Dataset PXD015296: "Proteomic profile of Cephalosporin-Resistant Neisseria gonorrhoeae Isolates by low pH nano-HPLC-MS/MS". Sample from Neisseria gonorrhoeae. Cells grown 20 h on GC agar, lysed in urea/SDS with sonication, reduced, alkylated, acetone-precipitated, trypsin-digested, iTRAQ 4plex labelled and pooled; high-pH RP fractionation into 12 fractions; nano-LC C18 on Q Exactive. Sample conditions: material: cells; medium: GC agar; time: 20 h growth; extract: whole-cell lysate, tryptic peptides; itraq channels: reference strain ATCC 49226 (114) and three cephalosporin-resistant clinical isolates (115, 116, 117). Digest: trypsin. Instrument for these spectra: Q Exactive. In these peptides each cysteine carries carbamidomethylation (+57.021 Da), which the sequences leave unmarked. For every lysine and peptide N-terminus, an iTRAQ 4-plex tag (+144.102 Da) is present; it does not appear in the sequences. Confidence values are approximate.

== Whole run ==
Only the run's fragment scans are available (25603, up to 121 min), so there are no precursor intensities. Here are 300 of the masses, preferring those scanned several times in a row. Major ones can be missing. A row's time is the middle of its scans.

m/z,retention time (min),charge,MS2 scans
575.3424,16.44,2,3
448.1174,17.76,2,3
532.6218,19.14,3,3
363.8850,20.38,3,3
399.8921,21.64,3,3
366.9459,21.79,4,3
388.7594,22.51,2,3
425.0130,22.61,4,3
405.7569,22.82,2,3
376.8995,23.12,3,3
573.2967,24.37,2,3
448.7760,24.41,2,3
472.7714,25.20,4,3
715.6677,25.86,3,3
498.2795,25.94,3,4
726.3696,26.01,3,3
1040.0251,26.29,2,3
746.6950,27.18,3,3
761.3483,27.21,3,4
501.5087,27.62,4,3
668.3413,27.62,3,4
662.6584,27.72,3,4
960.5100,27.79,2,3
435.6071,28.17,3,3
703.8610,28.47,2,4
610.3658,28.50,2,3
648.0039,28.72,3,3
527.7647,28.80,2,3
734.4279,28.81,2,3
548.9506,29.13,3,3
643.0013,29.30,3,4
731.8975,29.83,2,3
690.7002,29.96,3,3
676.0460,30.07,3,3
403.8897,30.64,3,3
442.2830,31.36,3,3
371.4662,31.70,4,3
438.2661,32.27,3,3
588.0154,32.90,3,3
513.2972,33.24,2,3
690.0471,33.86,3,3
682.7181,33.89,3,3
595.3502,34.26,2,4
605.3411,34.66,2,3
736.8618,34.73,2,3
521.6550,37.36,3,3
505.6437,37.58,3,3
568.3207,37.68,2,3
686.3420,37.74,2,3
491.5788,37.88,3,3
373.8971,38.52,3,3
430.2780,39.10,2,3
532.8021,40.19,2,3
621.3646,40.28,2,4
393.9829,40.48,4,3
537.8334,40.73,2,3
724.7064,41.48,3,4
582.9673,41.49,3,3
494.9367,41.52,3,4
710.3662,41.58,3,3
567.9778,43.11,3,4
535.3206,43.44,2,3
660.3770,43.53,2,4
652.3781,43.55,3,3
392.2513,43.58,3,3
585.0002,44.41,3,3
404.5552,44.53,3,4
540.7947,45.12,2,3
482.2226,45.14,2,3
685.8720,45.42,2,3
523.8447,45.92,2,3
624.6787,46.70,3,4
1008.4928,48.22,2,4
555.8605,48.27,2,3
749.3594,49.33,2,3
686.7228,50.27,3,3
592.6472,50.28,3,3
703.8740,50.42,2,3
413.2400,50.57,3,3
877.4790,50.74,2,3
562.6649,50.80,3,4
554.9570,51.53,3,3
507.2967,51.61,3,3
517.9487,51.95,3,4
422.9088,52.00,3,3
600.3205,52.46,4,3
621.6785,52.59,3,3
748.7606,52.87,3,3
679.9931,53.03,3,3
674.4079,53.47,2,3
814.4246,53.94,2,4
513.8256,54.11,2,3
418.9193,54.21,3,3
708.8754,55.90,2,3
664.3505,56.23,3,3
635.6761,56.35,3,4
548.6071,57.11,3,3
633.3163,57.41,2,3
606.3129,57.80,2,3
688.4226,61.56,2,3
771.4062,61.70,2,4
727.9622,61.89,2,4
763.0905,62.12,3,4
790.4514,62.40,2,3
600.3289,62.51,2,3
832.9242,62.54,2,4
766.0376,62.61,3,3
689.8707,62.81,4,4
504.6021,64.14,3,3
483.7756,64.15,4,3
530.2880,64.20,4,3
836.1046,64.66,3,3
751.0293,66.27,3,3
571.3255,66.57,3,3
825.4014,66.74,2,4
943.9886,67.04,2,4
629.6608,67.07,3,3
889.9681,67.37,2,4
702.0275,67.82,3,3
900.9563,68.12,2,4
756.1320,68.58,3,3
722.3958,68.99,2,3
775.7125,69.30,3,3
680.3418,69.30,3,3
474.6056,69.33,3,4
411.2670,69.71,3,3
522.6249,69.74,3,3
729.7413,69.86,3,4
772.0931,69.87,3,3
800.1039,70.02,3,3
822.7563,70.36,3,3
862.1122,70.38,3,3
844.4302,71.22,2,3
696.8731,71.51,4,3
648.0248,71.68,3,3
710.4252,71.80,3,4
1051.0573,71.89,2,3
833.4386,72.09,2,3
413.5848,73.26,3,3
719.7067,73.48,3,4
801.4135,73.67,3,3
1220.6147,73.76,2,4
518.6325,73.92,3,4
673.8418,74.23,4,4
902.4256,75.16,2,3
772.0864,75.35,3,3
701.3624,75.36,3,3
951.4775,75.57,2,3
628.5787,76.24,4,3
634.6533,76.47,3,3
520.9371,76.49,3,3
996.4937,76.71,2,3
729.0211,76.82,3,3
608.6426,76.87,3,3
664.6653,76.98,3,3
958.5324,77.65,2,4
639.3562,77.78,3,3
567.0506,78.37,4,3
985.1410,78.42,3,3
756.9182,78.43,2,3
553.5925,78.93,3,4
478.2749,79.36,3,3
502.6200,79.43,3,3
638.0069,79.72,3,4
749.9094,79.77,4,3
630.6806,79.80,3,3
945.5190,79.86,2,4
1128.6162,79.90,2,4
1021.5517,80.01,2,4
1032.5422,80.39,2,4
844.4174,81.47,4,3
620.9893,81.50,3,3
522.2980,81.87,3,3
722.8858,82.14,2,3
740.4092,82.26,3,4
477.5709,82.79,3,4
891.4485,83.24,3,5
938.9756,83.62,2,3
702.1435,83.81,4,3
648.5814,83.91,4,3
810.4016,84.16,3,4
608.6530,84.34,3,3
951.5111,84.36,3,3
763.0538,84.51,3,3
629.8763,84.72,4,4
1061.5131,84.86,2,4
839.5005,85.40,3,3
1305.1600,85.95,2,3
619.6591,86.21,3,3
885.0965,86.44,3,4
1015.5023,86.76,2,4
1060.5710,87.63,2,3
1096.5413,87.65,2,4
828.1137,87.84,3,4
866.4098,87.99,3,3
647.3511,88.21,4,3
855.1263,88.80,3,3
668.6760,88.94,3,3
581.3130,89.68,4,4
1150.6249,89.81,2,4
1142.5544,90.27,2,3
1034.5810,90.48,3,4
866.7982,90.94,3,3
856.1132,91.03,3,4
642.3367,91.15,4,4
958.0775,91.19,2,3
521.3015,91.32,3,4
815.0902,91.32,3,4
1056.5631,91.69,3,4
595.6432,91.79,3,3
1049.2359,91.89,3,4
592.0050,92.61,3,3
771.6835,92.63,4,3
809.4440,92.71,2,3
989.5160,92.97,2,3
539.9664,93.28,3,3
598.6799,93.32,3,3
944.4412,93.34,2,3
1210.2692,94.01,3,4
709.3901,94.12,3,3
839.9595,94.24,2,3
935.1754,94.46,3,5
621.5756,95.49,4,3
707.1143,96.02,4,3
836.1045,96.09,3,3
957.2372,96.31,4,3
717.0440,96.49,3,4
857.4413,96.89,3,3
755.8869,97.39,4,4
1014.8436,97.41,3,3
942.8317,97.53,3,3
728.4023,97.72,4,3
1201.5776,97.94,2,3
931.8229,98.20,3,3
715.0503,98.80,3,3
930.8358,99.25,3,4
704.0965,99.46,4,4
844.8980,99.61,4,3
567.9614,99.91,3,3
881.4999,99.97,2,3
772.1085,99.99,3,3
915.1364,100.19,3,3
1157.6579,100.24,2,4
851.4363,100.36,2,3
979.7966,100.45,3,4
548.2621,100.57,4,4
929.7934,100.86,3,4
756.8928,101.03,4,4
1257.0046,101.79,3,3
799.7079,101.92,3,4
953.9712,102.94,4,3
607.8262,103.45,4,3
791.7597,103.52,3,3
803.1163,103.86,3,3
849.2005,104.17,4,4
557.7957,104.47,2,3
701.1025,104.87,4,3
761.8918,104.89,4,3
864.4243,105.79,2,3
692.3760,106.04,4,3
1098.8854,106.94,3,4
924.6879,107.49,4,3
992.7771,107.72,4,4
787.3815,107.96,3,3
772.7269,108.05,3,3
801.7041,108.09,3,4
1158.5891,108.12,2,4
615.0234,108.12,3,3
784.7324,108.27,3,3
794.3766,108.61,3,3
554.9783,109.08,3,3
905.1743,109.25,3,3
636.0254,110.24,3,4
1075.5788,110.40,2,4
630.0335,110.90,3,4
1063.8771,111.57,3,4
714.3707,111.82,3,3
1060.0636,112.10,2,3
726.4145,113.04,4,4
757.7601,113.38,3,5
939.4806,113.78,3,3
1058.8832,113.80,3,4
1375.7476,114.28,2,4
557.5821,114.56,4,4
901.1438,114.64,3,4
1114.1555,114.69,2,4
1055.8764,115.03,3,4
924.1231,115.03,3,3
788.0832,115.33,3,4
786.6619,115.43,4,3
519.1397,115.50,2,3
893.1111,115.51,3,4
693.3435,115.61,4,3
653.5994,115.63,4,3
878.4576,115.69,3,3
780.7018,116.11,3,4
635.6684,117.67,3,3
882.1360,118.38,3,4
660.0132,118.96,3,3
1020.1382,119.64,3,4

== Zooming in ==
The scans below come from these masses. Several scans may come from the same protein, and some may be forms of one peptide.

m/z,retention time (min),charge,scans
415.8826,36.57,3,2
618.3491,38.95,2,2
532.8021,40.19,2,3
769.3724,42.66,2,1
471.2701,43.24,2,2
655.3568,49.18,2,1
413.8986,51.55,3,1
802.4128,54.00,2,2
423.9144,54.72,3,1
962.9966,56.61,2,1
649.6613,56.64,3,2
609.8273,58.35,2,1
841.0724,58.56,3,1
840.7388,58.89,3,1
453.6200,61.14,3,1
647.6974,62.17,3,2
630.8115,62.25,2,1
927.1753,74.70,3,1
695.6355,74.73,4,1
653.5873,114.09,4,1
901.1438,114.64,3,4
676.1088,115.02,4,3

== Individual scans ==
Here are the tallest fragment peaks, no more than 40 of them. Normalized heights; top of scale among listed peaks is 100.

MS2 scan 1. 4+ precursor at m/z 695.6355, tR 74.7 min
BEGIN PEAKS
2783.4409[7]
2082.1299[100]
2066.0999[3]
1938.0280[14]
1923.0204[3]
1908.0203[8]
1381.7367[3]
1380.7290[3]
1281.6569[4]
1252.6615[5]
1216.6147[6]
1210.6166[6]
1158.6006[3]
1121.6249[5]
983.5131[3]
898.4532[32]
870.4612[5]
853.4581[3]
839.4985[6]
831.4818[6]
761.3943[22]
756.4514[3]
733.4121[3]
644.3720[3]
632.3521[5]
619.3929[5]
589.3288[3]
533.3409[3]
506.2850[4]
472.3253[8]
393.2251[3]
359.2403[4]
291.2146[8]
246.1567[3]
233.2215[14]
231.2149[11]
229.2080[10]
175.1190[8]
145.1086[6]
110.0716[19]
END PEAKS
Ion assignments: 110.07 = imm H; 145.11 = intact tag; 246.16 = b1; 291.21 = y1; 359.24 = b2; 472.33 = b3; 533.34 = y3; 619.39 = b4; 644.37 = y4-H2O; 756.45 = b5; 1216.61 = y9; 1923.02 = y14
Candidates:
#1 TLLFHTASYLKPEEQAELEK | 99%

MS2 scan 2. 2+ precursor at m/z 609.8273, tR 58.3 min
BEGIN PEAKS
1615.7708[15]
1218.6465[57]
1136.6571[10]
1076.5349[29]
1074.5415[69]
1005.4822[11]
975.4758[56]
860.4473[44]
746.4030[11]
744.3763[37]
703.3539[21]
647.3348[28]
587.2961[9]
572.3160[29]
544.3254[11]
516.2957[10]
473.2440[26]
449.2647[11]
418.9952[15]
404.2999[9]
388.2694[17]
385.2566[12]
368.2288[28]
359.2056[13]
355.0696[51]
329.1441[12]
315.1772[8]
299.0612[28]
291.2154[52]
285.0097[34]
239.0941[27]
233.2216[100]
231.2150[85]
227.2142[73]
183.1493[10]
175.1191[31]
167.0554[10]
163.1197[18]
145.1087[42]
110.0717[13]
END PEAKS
Ion assignments: 145.11 = intact tag; 175.12 = y1; 329.14 = int(N[Deamidated]NV); 359.21 = b2; 368.23 = y3-NH3; 385.26 = y3; 473.24 = b3; 516.30 = y4; 572.32 = b4; 647.33 = y5; 703.35 = b5; 746.40 = y6; 860.45 = y7; 975.48 = y8; 1218.65 = parent
Candidates:
#1 VN[Deamidated]NVMMPLR | 99%

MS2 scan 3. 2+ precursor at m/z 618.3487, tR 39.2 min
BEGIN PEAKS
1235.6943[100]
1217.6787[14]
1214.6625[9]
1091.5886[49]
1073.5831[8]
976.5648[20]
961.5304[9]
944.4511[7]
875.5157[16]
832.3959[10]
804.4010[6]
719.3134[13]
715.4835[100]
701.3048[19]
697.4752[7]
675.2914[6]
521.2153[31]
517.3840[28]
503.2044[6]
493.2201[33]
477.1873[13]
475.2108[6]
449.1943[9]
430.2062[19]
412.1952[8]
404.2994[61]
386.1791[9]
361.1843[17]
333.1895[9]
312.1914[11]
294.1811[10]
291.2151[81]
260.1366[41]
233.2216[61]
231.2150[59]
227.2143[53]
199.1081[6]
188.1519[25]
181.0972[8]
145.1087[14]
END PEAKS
Ion assignments: 145.11 = intact tag; 181.10 = int(PT-H2O); 199.11 = int(PT); 260.14 = b1; 291.22 = y1; 294.18 = int(PTL-H2O); 312.19 = int(PTL); 333.19 = a2; 361.18 = b2; 404.30 = y2; 493.22 = a3; 503.20 = b3-H2O; 517.38 = y3; 521.22 = b3; 697.48 = y5-H2O; 701.30 = b5-H2O; 715.48 = y5; 719.31 = b5; 804.40 = a6; 832.40 = b6; 875.52 = y6; 976.56 = y7; 1235.69 = parent
Candidates:
#1 DTCPTLLK | 99%

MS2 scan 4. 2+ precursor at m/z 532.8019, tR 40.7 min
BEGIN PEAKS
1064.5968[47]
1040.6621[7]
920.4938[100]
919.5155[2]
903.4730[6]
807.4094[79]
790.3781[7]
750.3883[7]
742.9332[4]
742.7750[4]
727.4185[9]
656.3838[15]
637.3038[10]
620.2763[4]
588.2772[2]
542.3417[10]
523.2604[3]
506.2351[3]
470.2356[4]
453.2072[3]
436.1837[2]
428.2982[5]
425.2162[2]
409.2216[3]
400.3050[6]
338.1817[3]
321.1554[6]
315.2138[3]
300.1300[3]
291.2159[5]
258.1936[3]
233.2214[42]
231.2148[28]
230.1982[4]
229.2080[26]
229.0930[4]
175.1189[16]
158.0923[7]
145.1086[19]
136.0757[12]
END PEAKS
Ion assignments: 136.08 = imm Y; 145.11 = intact tag; 158.09 = y1-NH3; 175.12 = y1; 229.09 = int(NN); 230.20 = a1; 258.19 = b1; 300.13 = int(NNA); 315.21 = b2; 321.16 = y2-NH3; 338.18 = y2; 400.31 = a3; 409.22 = y3; 428.30 = b3; 506.24 = y4-NH3; 523.26 = y4; 542.34 = b4; 620.28 = y5-NH3; 637.30 = y5; 656.38 = b5; 727.42 = b6; 750.39 = y6; 790.38 = y7-NH3; 807.41 = y7; 1064.60 = parent
Candidates:
#1 IGLNNAYR | 99%

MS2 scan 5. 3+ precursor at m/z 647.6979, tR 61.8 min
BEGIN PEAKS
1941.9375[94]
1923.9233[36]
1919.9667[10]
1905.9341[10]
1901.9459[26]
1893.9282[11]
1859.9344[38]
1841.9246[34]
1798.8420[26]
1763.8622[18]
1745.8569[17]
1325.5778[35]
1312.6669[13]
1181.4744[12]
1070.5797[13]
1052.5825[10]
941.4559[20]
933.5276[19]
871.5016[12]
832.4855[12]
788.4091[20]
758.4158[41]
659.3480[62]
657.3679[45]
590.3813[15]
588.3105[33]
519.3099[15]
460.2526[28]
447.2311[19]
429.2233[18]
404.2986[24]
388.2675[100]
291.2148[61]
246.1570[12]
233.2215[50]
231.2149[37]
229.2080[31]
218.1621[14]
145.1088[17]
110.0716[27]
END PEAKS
Ion assignments: 110.07 = imm H; 145.11 = intact tag; 218.16 = a1; 246.16 = b1; 291.21 = y1; 404.30 = y2; 460.25 = b3; 588.31 = b4; 590.38 = y3; 659.35 = b5; 758.42 = b6; 832.49 = y5; 871.50 = b7; 933.53 = y6; 1052.58 = y7-H2O; 1070.58 = y7
Candidates:
#1 TVDQAVLHTNQWLK | 99%

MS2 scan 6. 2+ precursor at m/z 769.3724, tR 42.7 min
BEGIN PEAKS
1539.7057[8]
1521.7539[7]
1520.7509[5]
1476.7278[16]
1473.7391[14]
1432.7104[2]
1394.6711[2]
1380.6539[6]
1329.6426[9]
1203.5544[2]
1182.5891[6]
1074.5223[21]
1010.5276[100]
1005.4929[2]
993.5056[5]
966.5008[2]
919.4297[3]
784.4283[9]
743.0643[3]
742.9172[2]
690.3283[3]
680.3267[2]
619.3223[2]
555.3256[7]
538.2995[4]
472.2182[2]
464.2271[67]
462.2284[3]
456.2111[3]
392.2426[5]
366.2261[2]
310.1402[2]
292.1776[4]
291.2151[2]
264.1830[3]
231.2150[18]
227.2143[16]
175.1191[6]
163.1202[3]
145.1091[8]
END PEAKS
Ion assignments: 145.11 = intact tag; 175.12 = y1; 264.18 = a1; 292.18 = b1; 456.21 = int(PETQ); 464.23 = b3; 555.33 = y5-CH4SO; 619.32 = y5; 690.33 = b5; 784.43 = y7-CH4SO; 919.43 = b7; 1010.53 = y9-CH4SO; 1074.52 = y9
Candidates:
#1 FGDPETQPIM[Oxidation]SR | 90%

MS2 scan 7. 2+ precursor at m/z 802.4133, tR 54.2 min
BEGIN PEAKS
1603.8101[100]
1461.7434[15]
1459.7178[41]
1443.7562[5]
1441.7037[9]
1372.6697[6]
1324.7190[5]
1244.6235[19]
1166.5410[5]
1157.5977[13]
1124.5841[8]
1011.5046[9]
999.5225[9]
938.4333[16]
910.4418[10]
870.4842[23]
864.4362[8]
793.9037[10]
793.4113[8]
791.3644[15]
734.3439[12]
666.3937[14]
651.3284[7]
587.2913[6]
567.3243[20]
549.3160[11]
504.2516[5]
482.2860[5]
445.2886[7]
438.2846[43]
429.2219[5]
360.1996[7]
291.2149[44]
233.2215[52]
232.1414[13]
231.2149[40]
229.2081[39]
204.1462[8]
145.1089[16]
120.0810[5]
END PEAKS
Ion assignments: 120.08 = imm F; 145.11 = intact tag; 204.15 = a1; 232.14 = b1; 291.21 = y1; 360.20 = b2; 429.22 = b3-H2O; 438.28 = y2; 504.25 = b4; 549.32 = y3-H2O; 567.32 = y3; 587.29 = b5-H2O; 666.39 = y4; 734.34 = b6; 791.36 = b7; 793.41 = parent-H2O^2; 793.90 = parent-NH3^2; 870.48 = y6; 910.44 = a8; 938.43 = b8; 999.52 = y7; 1157.60 = y9; 1166.54 = b10; 1244.62 = y10; 1603.81 = parent
Candidates:
#1 SQSGTEGFVEFK | 99%

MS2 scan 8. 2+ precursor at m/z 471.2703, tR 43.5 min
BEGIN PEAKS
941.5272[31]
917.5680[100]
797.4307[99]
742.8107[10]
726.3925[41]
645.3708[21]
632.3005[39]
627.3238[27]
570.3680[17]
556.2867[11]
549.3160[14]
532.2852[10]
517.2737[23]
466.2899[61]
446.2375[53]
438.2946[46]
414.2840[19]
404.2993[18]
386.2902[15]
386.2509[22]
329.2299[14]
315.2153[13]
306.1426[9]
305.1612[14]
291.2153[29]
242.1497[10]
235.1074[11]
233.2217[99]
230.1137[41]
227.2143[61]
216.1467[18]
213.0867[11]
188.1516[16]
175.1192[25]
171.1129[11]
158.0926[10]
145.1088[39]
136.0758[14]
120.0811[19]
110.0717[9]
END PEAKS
Ion assignments: 120.08 = imm F; 136.08 = imm Y; 145.11 = intact tag; 158.09 = y1-NH3; 175.12 = y1; 188.15 = a1; 216.15 = b1; 305.16 = y2-NH3; 306.14 = int(AYA); 315.22 = b2; 386.25 = b3; 549.32 = b4; 556.29 = y4; 627.32 = y5; 726.39 = y6; 941.53 = parent
Candidates:
#1 AVAYAFR | 99%

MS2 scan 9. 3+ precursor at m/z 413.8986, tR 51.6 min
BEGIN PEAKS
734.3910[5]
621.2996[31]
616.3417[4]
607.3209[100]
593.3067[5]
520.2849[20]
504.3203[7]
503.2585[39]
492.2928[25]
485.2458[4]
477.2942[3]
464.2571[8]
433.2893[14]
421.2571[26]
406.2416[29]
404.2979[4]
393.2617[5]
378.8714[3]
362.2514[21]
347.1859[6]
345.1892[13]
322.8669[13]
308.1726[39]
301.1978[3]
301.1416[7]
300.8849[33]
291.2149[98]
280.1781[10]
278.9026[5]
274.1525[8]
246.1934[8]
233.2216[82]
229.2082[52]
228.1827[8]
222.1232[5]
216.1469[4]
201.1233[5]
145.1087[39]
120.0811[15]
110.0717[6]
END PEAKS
Ion assignments: 145.11 = intact tag; 280.18 = a1; 291.21 = y1; 308.17 = b1; 393.26 = a2; 406.24 = y2; 421.26 = b2; 492.29 = b3; 503.26 = y3-NH3; 520.28 = y3; 607.32 = b4; 616.34 = y4-NH3
Candidates:
#1 YLADLNDK | 99%

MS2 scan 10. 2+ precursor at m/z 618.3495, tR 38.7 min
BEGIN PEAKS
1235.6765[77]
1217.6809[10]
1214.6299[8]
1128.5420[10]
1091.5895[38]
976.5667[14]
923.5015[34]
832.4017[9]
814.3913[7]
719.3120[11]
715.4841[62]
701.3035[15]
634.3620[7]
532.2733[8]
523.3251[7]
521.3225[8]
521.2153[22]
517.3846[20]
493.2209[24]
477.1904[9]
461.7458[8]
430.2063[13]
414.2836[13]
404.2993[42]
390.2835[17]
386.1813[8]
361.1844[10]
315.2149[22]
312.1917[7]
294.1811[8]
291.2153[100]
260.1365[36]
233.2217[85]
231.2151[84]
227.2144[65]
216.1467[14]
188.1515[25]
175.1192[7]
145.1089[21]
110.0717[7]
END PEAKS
The same precursor as scan 3. Shared peaks include scan 3's b3, b5, b6, y1, y2, y3, y5 and y7.
Ion assignments: 145.11 = intact tag; 260.14 = b1; 291.22 = y1; 294.18 = int(PTL-H2O); 312.19 = int(PTL); 361.18 = b2; 404.30 = y2; 493.22 = a3; 517.38 = y3; 521.22 = b3; 701.30 = b5-H2O; 715.48 = y5; 719.31 = b5; 814.39 = b6-H2O; 832.40 = b6; 976.57 = y7
Candidates:
#1 DTCPTLLK | 99%

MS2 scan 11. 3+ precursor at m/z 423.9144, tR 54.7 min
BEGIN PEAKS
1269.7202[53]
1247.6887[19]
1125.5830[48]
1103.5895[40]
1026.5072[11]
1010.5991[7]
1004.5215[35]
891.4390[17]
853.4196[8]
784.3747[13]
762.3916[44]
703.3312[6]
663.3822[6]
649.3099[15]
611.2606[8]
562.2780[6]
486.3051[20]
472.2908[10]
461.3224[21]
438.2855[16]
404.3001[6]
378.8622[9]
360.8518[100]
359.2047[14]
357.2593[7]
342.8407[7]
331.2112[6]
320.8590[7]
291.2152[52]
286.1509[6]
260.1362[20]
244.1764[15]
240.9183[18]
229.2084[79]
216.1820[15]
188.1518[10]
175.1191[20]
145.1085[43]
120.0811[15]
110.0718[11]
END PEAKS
Ion assignments: 145.11 = intact tag; 260.14 = b1; 291.22 = y1; 331.21 = a2; 359.20 = b2; 404.30 = y2; 461.32 = y3; 472.29 = b3; 1010.60 = y8; 1269.72 = parent
Candidates:
#1 DVLLSDGIK with a sodium ion in place of a proton (+21.982 Da) (unlocalised) | 90%

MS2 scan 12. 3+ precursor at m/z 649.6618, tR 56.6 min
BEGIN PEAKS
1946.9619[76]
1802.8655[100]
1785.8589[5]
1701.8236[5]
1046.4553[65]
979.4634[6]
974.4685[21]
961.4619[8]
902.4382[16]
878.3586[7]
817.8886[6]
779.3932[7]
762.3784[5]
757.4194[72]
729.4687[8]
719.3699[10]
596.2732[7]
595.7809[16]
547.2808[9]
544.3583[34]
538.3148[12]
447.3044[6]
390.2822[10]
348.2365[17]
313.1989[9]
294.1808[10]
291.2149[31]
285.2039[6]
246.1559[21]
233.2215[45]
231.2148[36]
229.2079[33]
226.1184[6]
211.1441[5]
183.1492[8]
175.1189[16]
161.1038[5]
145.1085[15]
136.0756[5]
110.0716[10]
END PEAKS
Ion assignments: 136.08 = imm Y; 145.11 = intact tag; 175.12 = y1; 246.16 = y2; 285.20 = a2; 313.20 = b2; 538.31 = b4; 547.28 = y5; 757.42 = y7; 817.89 = y15^2; 1701.82 = b15; 1946.96 = parent
Candidates:
#1 PAPQPSAPYDPLTAEAR and a sodium ion in place of a proton (+21.982 Da), position not fixed by the fragments | 40%
#2 something unlisted | 60%

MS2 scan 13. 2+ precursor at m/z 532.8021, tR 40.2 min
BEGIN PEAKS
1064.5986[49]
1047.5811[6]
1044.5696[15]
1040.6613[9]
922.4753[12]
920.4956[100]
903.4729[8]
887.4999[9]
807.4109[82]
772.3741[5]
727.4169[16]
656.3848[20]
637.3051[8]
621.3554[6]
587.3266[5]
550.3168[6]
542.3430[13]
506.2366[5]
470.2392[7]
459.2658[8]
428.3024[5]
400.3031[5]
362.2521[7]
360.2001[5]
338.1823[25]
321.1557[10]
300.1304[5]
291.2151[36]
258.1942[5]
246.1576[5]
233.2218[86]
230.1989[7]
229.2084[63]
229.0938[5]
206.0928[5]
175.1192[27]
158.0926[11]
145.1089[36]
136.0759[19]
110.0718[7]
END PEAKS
The same precursor as scan 4. Recurring here: scan 4's b3, b4, b5, b6, y1, y2, y5 and y7.
Ion assignments: 136.08 = imm Y; 145.11 = intact tag; 158.09 = y1-NH3; 175.12 = y1; 230.20 = a1; 258.19 = b1; 300.13 = int(NNA); 321.16 = y2-NH3; 338.18 = y2; 400.30 = a3; 428.30 = b3; 506.24 = y4-NH3; 542.34 = b4; 637.31 = y5; 656.38 = b5; 727.42 = b6; 807.41 = y7; 1064.60 = parent
Candidates:
#1 IGLNNAYR | 99%

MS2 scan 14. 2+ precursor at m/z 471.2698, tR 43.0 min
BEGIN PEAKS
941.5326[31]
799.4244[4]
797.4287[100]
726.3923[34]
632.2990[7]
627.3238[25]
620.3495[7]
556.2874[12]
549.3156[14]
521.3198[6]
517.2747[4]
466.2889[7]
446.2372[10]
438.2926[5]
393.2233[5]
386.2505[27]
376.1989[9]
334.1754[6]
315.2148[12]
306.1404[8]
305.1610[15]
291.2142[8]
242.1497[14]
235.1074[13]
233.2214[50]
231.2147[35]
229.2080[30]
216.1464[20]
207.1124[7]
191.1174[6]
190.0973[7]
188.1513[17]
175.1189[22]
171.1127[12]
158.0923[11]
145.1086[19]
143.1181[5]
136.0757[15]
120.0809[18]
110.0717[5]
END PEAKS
Same precursor as scan 8. Recurring here: scan 8's b1, b2, b3, b4, y1, y4, y5 and y6.
Ion assignments: 120.08 = imm F; 136.08 = imm Y; 145.11 = intact tag; 158.09 = y1-NH3; 175.12 = y1; 188.15 = a1; 216.15 = b1; 305.16 = y2-NH3; 315.21 = b2; 334.18 = int(VAY); 376.20 = y3-NH3; 386.25 = b3; 393.22 = y3; 521.32 = a4; 549.32 = b4; 556.29 = y4; 620.35 = b5; 627.32 = y5; 726.39 = y6; 941.53 = parent
Candidates:
#1 AVAYAFR | 99%

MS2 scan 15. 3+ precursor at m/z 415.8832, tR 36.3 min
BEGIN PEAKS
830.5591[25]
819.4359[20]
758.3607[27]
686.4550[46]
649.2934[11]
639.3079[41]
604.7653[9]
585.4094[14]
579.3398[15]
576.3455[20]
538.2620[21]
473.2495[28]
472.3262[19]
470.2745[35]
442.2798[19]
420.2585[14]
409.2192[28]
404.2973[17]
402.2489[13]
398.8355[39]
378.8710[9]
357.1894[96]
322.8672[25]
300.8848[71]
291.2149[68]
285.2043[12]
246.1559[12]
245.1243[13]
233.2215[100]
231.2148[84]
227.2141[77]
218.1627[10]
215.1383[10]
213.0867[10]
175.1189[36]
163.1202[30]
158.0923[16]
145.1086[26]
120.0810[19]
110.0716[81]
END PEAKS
Ion assignments: 110.07 = imm H; 120.08 = imm F; 145.11 = intact tag; 158.09 = y1-NH3; 175.12 = y1; 245.12 = y2-NH3; 357.19 = b2; 409.22 = y3; 442.28 = a3; 470.27 = b3; 538.26 = y4; 639.31 = y5; 758.36 = y6-H2O
Candidates:
#1 PDLHTEFSR | 99%

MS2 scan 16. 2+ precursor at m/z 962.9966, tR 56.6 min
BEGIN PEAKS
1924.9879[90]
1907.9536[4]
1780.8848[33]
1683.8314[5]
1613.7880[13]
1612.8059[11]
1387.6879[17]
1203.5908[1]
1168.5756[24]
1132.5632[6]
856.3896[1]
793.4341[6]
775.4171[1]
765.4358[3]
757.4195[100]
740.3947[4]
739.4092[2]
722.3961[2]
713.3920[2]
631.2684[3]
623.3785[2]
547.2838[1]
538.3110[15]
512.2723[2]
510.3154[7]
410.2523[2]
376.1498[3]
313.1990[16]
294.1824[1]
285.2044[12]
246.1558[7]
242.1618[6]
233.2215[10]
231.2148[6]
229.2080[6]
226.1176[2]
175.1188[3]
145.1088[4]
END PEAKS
Ion assignments: 145.11 = intact tag; 175.12 = y1; 226.12 = int(PQ); 242.16 = b1; 246.16 = y2; 285.20 = a2; 313.20 = b2; 376.15 = int(PYD); 410.25 = b3; 510.32 = a4; 512.27 = int(PLTAE); 538.31 = b4; 547.28 = y5; 631.27 = int(PSAPYD); 722.40 = b6; 739.41 = y7-H2O; 740.39 = y7-NH3; 757.42 = y7; 765.44 = a7; 775.42 = b7-H2O; 793.43 = b7; 1132.56 = y10; 1168.58 = b10; 1203.59 = y11; 1387.69 = y13; 1612.81 = y15; 1683.83 = y16; 1924.99 = parent
Candidates:
#1 PAPQPSAPYDPLTAEAR | 99%

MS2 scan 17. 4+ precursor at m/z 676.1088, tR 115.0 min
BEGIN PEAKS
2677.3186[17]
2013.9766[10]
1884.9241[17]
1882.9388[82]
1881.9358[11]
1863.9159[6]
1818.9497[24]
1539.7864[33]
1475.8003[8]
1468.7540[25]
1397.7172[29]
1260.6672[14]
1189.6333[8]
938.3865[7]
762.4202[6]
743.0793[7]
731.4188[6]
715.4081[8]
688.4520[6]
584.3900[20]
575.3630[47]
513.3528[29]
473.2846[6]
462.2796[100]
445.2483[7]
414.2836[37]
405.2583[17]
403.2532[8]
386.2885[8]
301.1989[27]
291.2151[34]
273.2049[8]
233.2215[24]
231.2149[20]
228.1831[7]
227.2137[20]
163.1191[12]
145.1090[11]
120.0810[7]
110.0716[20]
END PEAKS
Ion assignments: 110.07 = imm H; 145.11 = intact tag; 273.20 = a2; 291.22 = y1; 301.20 = b2; 386.29 = a3; 405.26 = y2; 414.28 = b3; 445.25 = y3-NH3; 462.28 = y3; 513.35 = b4; 575.36 = y4; 584.39 = b5; 688.45 = y5; 731.42 = b6; 1189.63 = b10; 1260.67 = b11; 1397.72 = b12; 1468.75 = b13; 1475.80 = b14-CH4SO; 1539.79 = b14; 1882.94 = b17; 2013.98 = b18
Candidates:
#1 GVIVAM[Oxidation]TLDEAHAAIDDMLLGNK | 99%

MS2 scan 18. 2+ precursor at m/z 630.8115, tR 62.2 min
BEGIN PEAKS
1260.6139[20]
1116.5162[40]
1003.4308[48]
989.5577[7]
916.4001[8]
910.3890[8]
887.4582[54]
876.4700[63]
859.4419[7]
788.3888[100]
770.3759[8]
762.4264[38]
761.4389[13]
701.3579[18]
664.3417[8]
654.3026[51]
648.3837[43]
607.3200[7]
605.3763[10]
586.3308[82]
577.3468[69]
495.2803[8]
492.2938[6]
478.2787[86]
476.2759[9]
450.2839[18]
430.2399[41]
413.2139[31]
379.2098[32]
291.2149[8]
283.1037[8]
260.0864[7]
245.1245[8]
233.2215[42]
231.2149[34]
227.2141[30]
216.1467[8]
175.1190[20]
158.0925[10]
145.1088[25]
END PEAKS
Ion assignments: 145.11 = intact tag; 158.09 = y1-NH3; 175.12 = y1; 492.29 = b3; 607.32 = b4; 654.30 = y5; 664.34 = b5; 916.40 = y7; 1003.43 = y8; 1260.61 = parent
Candidates:
#1 ISFDGMQYR | 90%

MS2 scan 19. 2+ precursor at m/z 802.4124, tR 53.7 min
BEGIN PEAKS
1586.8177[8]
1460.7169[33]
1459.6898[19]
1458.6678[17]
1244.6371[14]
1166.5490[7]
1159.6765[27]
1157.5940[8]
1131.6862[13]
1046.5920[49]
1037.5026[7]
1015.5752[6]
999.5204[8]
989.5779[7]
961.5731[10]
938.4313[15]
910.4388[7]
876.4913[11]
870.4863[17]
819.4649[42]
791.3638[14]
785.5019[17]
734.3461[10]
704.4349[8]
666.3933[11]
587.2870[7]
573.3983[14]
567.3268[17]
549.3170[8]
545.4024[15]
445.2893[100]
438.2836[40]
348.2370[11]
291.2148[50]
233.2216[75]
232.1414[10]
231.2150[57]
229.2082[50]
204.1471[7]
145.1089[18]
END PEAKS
Same precursor as scan 7. Recurring here: scan 7's y1, y2, y3, y4, y6, y7, y9 and y10.
Ion assignments: 145.11 = intact tag; 204.15 = a1; 232.14 = b1; 291.21 = y1; 438.28 = y2; 549.32 = y3-H2O; 567.33 = y3; 587.29 = b5-H2O; 666.39 = y4; 734.35 = b6; 791.36 = b7; 870.49 = y6; 910.44 = a8; 938.43 = b8; 999.52 = y7; 1037.50 = b9; 1157.59 = y9; 1166.55 = b10; 1244.64 = y10
Candidates:
#1 SQSGTEGFVEFK | 99%
Probably mixed in: KGVMDGLGLPGK (2+, m/z 802.48): 348.24 = y2; 445.29 = y3; 573.40 = b3; 704.43 = b4; 785.50 = y7; 819.46 = b5; 876.49 = b6; 1046.59 = b8; 1159.68 = b9

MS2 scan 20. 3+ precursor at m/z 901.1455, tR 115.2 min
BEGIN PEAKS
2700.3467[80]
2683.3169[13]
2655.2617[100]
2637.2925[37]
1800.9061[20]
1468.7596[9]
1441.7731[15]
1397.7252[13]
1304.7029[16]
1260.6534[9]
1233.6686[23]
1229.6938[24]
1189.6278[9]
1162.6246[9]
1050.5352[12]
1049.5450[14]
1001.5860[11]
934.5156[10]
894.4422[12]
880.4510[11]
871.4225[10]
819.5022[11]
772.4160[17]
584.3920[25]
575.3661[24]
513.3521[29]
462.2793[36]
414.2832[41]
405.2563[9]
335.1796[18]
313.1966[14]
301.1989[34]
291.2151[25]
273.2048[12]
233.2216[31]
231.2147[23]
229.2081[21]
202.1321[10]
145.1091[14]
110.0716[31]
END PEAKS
The same neutral mass as scan 17, at another charge and at about the same time. Recurring here: that scan's b10, b11, b12, b13, y1, y2, y3 and y4.
Ion assignments: 110.07 = imm H; 145.11 = intact tag; 202.13 = b1; 273.20 = a2; 291.22 = y1; 301.20 = b2; 405.26 = y2; 414.28 = b3; 462.28 = y3; 513.35 = b4; 575.37 = y4; 584.39 = b5; 934.52 = y7; 1049.55 = y8; 1162.62 = y9; 1189.63 = b10; 1233.67 = y10; 1260.65 = b11; 1304.70 = y11; 1397.73 = b12; 1441.77 = y12; 1468.76 = b13
Candidates:
#1 GVIVAM[Oxidation]TLDEAHAAIDDMLLGNK | 99%

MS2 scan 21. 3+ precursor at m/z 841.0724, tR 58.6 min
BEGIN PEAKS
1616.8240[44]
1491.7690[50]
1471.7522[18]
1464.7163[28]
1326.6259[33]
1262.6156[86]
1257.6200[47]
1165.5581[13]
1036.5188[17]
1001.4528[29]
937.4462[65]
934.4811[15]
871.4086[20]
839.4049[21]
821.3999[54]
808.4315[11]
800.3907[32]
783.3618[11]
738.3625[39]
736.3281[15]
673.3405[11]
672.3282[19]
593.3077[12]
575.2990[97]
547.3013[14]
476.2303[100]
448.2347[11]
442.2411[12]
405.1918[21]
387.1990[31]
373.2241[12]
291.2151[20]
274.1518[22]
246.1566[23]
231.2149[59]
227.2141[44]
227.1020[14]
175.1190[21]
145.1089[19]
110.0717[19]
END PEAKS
Ion assignments: 110.07 = imm H; 145.11 = intact tag; 175.12 = y1; 227.10 = int(PE); 246.16 = a1; 274.15 = b1; 387.20 = y3-CH4SO; 405.19 = b2; 448.23 = a3; 476.23 = b3; 547.30 = a4; 575.30 = b4; 672.33 = y6-CH4SO; 736.33 = y6; 738.36 = b5; 800.39 = y7-CH4SO; 821.40 = b6-H2O; 839.40 = b6; 934.48 = b7-H2O; 937.45 = y8-CH4SO; 1001.45 = y8; 1036.52 = y9-CH4SO; 1165.56 = y10-CH4SO; 1262.62 = y11-CH4SO; 1326.63 = y11
Candidates:
#1 EMAVYTLNQPEVHQAVDM[Oxidation]ER at M+1 | 98%

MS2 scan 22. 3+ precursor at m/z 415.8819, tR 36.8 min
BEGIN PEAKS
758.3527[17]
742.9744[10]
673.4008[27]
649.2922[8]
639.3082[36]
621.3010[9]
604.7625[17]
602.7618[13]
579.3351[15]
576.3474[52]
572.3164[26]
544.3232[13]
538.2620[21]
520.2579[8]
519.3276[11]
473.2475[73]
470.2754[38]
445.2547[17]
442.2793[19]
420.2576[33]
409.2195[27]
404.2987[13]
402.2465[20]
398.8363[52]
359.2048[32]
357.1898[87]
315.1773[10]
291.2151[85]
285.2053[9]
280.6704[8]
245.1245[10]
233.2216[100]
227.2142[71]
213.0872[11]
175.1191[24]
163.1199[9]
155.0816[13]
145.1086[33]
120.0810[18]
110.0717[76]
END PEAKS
The same precursor as scan 15. Recurring here: scan 15's b2, b3, y1, y3, y4 and y5.
Ion assignments: 110.07 = imm H; 120.08 = imm F; 145.11 = intact tag; 175.12 = y1; 245.12 = y2-NH3; 357.19 = b2; 409.22 = y3; 442.28 = a3; 470.28 = b3; 538.26 = y4; 621.30 = y5-H2O; 639.31 = y5; 758.35 = y6-H2O
Candidates:
#1 PDLHTEFSR | 99%

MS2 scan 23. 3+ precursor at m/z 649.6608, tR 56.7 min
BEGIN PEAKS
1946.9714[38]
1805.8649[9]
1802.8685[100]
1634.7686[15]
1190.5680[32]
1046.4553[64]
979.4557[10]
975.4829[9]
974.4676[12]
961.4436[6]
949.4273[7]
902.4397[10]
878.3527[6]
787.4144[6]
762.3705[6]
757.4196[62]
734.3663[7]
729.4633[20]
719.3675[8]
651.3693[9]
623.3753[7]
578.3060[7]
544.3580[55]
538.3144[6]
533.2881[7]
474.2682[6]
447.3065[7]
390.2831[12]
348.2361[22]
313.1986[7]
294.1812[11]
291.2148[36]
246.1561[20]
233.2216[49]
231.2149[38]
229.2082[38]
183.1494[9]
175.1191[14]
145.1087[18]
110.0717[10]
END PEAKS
Ion assignments: 145.11 = intact tag; 175.12 = y1; 246.16 = y2; 313.20 = b2; 538.31 = b4; 757.42 = y7; 1190.57 = b10; 1634.77 = y15; 1946.97 = parent
Candidates:
#1 PAPQPSAPYDPLTAEAR and a sodium ion in place of a proton (+21.982 Da), position not fixed by the fragments | 40%
#2 something unlisted | 60%

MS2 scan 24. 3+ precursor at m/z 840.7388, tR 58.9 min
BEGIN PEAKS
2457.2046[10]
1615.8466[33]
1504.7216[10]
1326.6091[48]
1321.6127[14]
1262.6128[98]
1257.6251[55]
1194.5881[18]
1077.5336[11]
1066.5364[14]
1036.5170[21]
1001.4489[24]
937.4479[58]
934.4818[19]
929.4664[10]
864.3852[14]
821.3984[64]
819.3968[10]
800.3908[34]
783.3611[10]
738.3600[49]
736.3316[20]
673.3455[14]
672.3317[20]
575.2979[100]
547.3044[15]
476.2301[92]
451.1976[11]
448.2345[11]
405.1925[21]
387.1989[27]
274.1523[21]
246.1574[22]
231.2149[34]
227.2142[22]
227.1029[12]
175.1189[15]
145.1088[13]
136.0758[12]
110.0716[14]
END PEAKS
Ion assignments: 110.07 = imm H; 136.08 = imm Y; 145.11 = intact tag; 175.12 = y1; 227.10 = int(PE); 246.16 = a1; 274.15 = b1; 387.20 = y3-CH4SO; 405.19 = b2; 448.23 = a3; 451.20 = y3; 476.23 = b3; 547.30 = a4; 575.30 = b4; 672.33 = y6-CH4SO; 736.33 = y6; 738.36 = b5; 800.39 = y7-CH4SO; 821.40 = b6-H2O; 864.39 = y7; 934.48 = b7-H2O; 937.45 = y8-CH4SO; 1001.45 = y8; 1036.52 = y9-CH4SO; 1066.54 = b8; 1194.59 = b9; 1262.61 = y11-CH4SO; 1326.61 = y11; 1504.72 = y13-CH4SO
Candidates:
#1 EMAVYTLNQPEVHQAVDM[Oxidation]ER | 99%

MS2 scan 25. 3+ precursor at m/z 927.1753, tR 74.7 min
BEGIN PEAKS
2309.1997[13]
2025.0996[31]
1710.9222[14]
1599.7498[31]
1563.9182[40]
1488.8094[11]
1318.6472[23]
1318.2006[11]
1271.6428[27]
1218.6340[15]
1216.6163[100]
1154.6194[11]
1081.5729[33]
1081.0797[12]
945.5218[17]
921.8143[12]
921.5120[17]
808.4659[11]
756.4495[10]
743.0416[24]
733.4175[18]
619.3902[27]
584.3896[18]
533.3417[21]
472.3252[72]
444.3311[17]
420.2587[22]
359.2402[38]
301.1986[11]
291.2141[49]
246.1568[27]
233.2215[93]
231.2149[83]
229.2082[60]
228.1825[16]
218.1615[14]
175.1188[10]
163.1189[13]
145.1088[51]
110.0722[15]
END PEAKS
The same neutral mass as scan 1, in a different charge state and at about the same time. The peaks in common include scan 1's b1, b2, b3, b4, b5, y1, y3 and y9.
Ion assignments: 110.07 = imm H; 145.11 = intact tag; 218.16 = a1; 246.16 = b1; 291.21 = y1; 359.24 = b2; 420.26 = y2; 444.33 = a3; 472.33 = b3; 533.34 = y3; 619.39 = b4; 733.42 = y5; 756.45 = b5; 921.51 = parent-NH3^3; 1081.08 = y16^2; 1154.62 = y17^2; 1216.62 = y9; 1488.81 = y10; 1563.92 = b11
Candidates:
#1 TLLFHTASYLKPEEQAELEK | 99%

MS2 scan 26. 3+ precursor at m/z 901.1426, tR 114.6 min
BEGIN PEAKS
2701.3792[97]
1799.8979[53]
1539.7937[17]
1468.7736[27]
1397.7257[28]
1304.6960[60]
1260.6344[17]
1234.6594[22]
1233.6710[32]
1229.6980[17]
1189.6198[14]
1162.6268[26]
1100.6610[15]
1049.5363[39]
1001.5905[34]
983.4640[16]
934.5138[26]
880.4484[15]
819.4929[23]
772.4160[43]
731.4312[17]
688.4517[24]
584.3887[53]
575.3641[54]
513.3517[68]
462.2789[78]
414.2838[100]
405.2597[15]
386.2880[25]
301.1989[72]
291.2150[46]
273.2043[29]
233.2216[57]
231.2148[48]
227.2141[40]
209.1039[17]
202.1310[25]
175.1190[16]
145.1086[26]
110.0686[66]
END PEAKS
The same neutral mass as scan 17, at another charge and at about the same time. The peaks in common include that scan's b12, b13, b14, y1, y2, y3, y4 and y5.
Ion assignments: 110.07 = imm H; 145.11 = intact tag; 202.13 = b1; 209.10 = int(AH); 273.20 = a2; 291.22 = y1; 301.20 = b2; 386.29 = a3; 405.26 = y2; 414.28 = b3; 462.28 = y3; 513.35 = b4; 575.36 = y4; 584.39 = b5; 688.45 = y5; 731.43 = b6; 819.49 = y6; 934.51 = y7; 1049.54 = y8; 1162.63 = y9; 1189.62 = b10; 1233.67 = y10; 1304.70 = y11; 1397.73 = b12; 1468.77 = b13; 1539.79 = b14
Candidates:
#1 GVIVAM[Oxidation]TLDEAHAAIDDMLLGNK | 99%

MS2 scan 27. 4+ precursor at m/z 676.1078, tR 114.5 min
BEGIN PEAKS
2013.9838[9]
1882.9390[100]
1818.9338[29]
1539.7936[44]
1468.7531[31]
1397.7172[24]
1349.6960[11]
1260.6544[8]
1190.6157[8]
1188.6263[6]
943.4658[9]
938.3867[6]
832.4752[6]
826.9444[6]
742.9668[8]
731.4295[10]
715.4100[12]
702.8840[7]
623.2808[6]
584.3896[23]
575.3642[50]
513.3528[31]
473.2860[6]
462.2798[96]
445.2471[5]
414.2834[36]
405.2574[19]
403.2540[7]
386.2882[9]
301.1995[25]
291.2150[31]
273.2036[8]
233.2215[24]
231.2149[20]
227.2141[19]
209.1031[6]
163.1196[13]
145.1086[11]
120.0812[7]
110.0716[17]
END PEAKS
The same neutral mass as scan 26, at another charge and at about the same time. Shared peaks include that scan's b6, b12, b13, b14, y1, y2, y3 and y4.
Ion assignments: 110.07 = imm H; 145.11 = intact tag; 209.10 = int(AH); 273.20 = a2; 291.22 = y1; 301.20 = b2; 386.29 = a3; 405.26 = y2; 414.28 = b3; 445.25 = y3-NH3; 462.28 = y3; 513.35 = b4; 575.36 = y4; 584.39 = b5; 731.43 = b6; 826.94 = b15^2; 832.48 = b7; 1260.65 = b11; 1397.72 = b12; 1468.75 = b13; 1539.79 = b14; 1818.93 = b17-CH4SO; 1882.94 = b17; 2013.98 = b18
Candidates:
#1 GVIVAM[Oxidation]TLDEAHAAIDDMLLGNK | 99%

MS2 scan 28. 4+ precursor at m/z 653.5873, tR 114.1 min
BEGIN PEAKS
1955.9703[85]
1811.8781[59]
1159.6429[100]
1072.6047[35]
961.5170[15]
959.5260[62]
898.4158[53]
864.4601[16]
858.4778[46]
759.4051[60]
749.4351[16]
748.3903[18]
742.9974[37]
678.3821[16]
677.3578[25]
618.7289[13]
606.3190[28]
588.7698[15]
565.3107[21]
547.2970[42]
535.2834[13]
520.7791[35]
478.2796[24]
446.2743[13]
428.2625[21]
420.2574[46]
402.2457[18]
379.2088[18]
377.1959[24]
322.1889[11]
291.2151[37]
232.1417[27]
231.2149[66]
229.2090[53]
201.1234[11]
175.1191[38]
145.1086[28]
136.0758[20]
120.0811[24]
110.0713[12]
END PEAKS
Ion assignments: nothing assigned
Candidates: no peptide assigned

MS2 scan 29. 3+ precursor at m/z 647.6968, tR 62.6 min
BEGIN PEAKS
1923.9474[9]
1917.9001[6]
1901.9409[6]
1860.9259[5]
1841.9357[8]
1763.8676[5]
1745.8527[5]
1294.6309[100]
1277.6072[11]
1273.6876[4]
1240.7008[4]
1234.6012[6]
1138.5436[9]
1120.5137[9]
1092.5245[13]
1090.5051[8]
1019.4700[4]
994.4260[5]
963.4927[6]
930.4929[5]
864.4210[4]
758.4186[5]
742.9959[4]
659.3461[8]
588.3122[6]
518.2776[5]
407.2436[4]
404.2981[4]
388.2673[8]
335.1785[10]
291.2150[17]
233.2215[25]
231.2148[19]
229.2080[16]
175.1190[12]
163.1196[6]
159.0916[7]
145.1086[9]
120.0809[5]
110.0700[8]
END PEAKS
Same precursor as scan 5. Recurring here: scan 5's b4, b5, b6, y1 and y2.
Ion assignments: 110.07 = imm H; 145.11 = intact tag; 159.09 = imm W; 291.22 = y1; 404.30 = y2; 588.31 = b4; 659.35 = b5; 758.42 = b6
Candidates:
#1 TVDQAVLHTNQWLK | 90%

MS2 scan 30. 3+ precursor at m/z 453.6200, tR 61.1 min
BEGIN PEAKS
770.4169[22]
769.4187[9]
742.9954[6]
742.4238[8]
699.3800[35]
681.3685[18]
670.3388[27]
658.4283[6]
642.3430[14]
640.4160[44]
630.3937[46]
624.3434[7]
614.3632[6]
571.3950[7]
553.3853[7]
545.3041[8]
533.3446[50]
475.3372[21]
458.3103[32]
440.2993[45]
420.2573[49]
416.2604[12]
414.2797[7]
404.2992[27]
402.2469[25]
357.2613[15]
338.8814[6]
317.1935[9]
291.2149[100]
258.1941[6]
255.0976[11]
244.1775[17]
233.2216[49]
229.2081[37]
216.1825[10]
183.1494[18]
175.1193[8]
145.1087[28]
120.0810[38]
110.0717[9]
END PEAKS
Ion assignments: 145.11 = intact tag; 216.18 = a1; 244.18 = b1; 291.21 = y1; 357.26 = b2; 402.25 = y2-H2O; 420.26 = y2; 440.30 = b3-H2O; 458.31 = b3; 533.34 = y3; 553.39 = b4-H2O; 571.40 = b4; 630.39 = y4; 640.42 = b5-H2O; 658.43 = b5
Candidates:
#1 VLTISAPLEK | 99%

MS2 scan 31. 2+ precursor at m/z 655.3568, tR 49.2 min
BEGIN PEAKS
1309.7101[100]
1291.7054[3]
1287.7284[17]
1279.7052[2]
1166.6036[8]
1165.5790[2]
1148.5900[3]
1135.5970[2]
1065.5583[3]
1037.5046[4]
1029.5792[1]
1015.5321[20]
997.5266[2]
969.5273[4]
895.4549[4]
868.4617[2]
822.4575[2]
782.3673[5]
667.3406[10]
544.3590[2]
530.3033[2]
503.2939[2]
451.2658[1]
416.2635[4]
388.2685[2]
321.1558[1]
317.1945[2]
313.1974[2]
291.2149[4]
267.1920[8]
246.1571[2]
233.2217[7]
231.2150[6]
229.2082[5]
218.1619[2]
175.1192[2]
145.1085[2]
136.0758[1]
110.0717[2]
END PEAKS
Ion assignments: nothing assigned
Candidates: not identified

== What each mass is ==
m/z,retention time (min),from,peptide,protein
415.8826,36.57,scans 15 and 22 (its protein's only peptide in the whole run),PDLHTEFSR,Oxidoreductase (A0AB74EBQ1) (rests on one peptide)
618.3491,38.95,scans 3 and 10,DTCPTLLK,spoT
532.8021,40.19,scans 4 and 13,IGLNNAYR,spoT
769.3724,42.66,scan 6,FGDPETQPIM[Oxidation]SR,purD
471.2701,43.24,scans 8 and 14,AVAYAFR,spoT
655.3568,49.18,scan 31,no label,-
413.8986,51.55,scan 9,YLADLNDK,spoT
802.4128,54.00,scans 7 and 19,SQSGTEGFVEFK,spoT
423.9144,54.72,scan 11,"DVLLSDGIK plus a sodium ion in place of a proton (+21.982 Da), site not determined",spoT
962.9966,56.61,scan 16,PAPQPSAPYDPLTAEAR,spoT
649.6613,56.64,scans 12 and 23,"PAPQPSAPYDPLTAEAR, carrying a sodium ion in place of a proton (+21.982 Da) at an undetermined site (only a guess)","spoT, if the peptide is right"
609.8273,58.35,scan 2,VN[Deamidated]NVMMPLR,spoT
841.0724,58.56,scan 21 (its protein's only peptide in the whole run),EMAVYTLNQPEVHQAVDM[Oxidation]ER at M+1,dsbD (rests on one peptide)
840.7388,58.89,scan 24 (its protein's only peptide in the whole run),EMAVYTLNQPEVHQAVDM[Oxidation]ER,dsbD (rests on one peptide)
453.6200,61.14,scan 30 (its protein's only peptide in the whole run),VLTISAPLEK,coaE (rests on one peptide)
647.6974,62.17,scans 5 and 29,TVDQAVLHTNQWLK,spoT
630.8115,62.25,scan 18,ISFDGMQYR,purD
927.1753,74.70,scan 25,TLLFHTASYLKPEEQAELEK,spoT
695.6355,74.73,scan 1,TLLFHTASYLKPEEQAELEK,spoT
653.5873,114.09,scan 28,no label,-
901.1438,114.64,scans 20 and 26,GVIVAM[Oxidation]TLDEAHAAIDDMLLGNK,purD
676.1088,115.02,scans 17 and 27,GVIVAM[Oxidation]TLDEAHAAIDDMLLGNK,purD

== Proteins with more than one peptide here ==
- Scans 1, 2, 3, 4, 5, 7, 8, 9, 10, 11, 13, 14, 16, 19, 25 and 29: 10 peptides of Bifunctional (P)ppGpp synthetase II and guanosine-3',5'-bis pyrophosphate 3'-pyrophosphohydrolase (spoT, A0AAQ1E6N3). These scans cover residues 2-45, 186-193, 360-373, 439-447, 514-522, 525-532, 613-620 and 677-688 of its 718 residues. Scans 12 and 23 may belong here too.
- Scans 6, 17, 18, 20, 26 and 27: 3 peptides of Phosphoribosylamine--glycine ligase (purD, A0A1D3HH55). These scans cover residues 152-174, 289-300 and 405-413 of its 423 residues.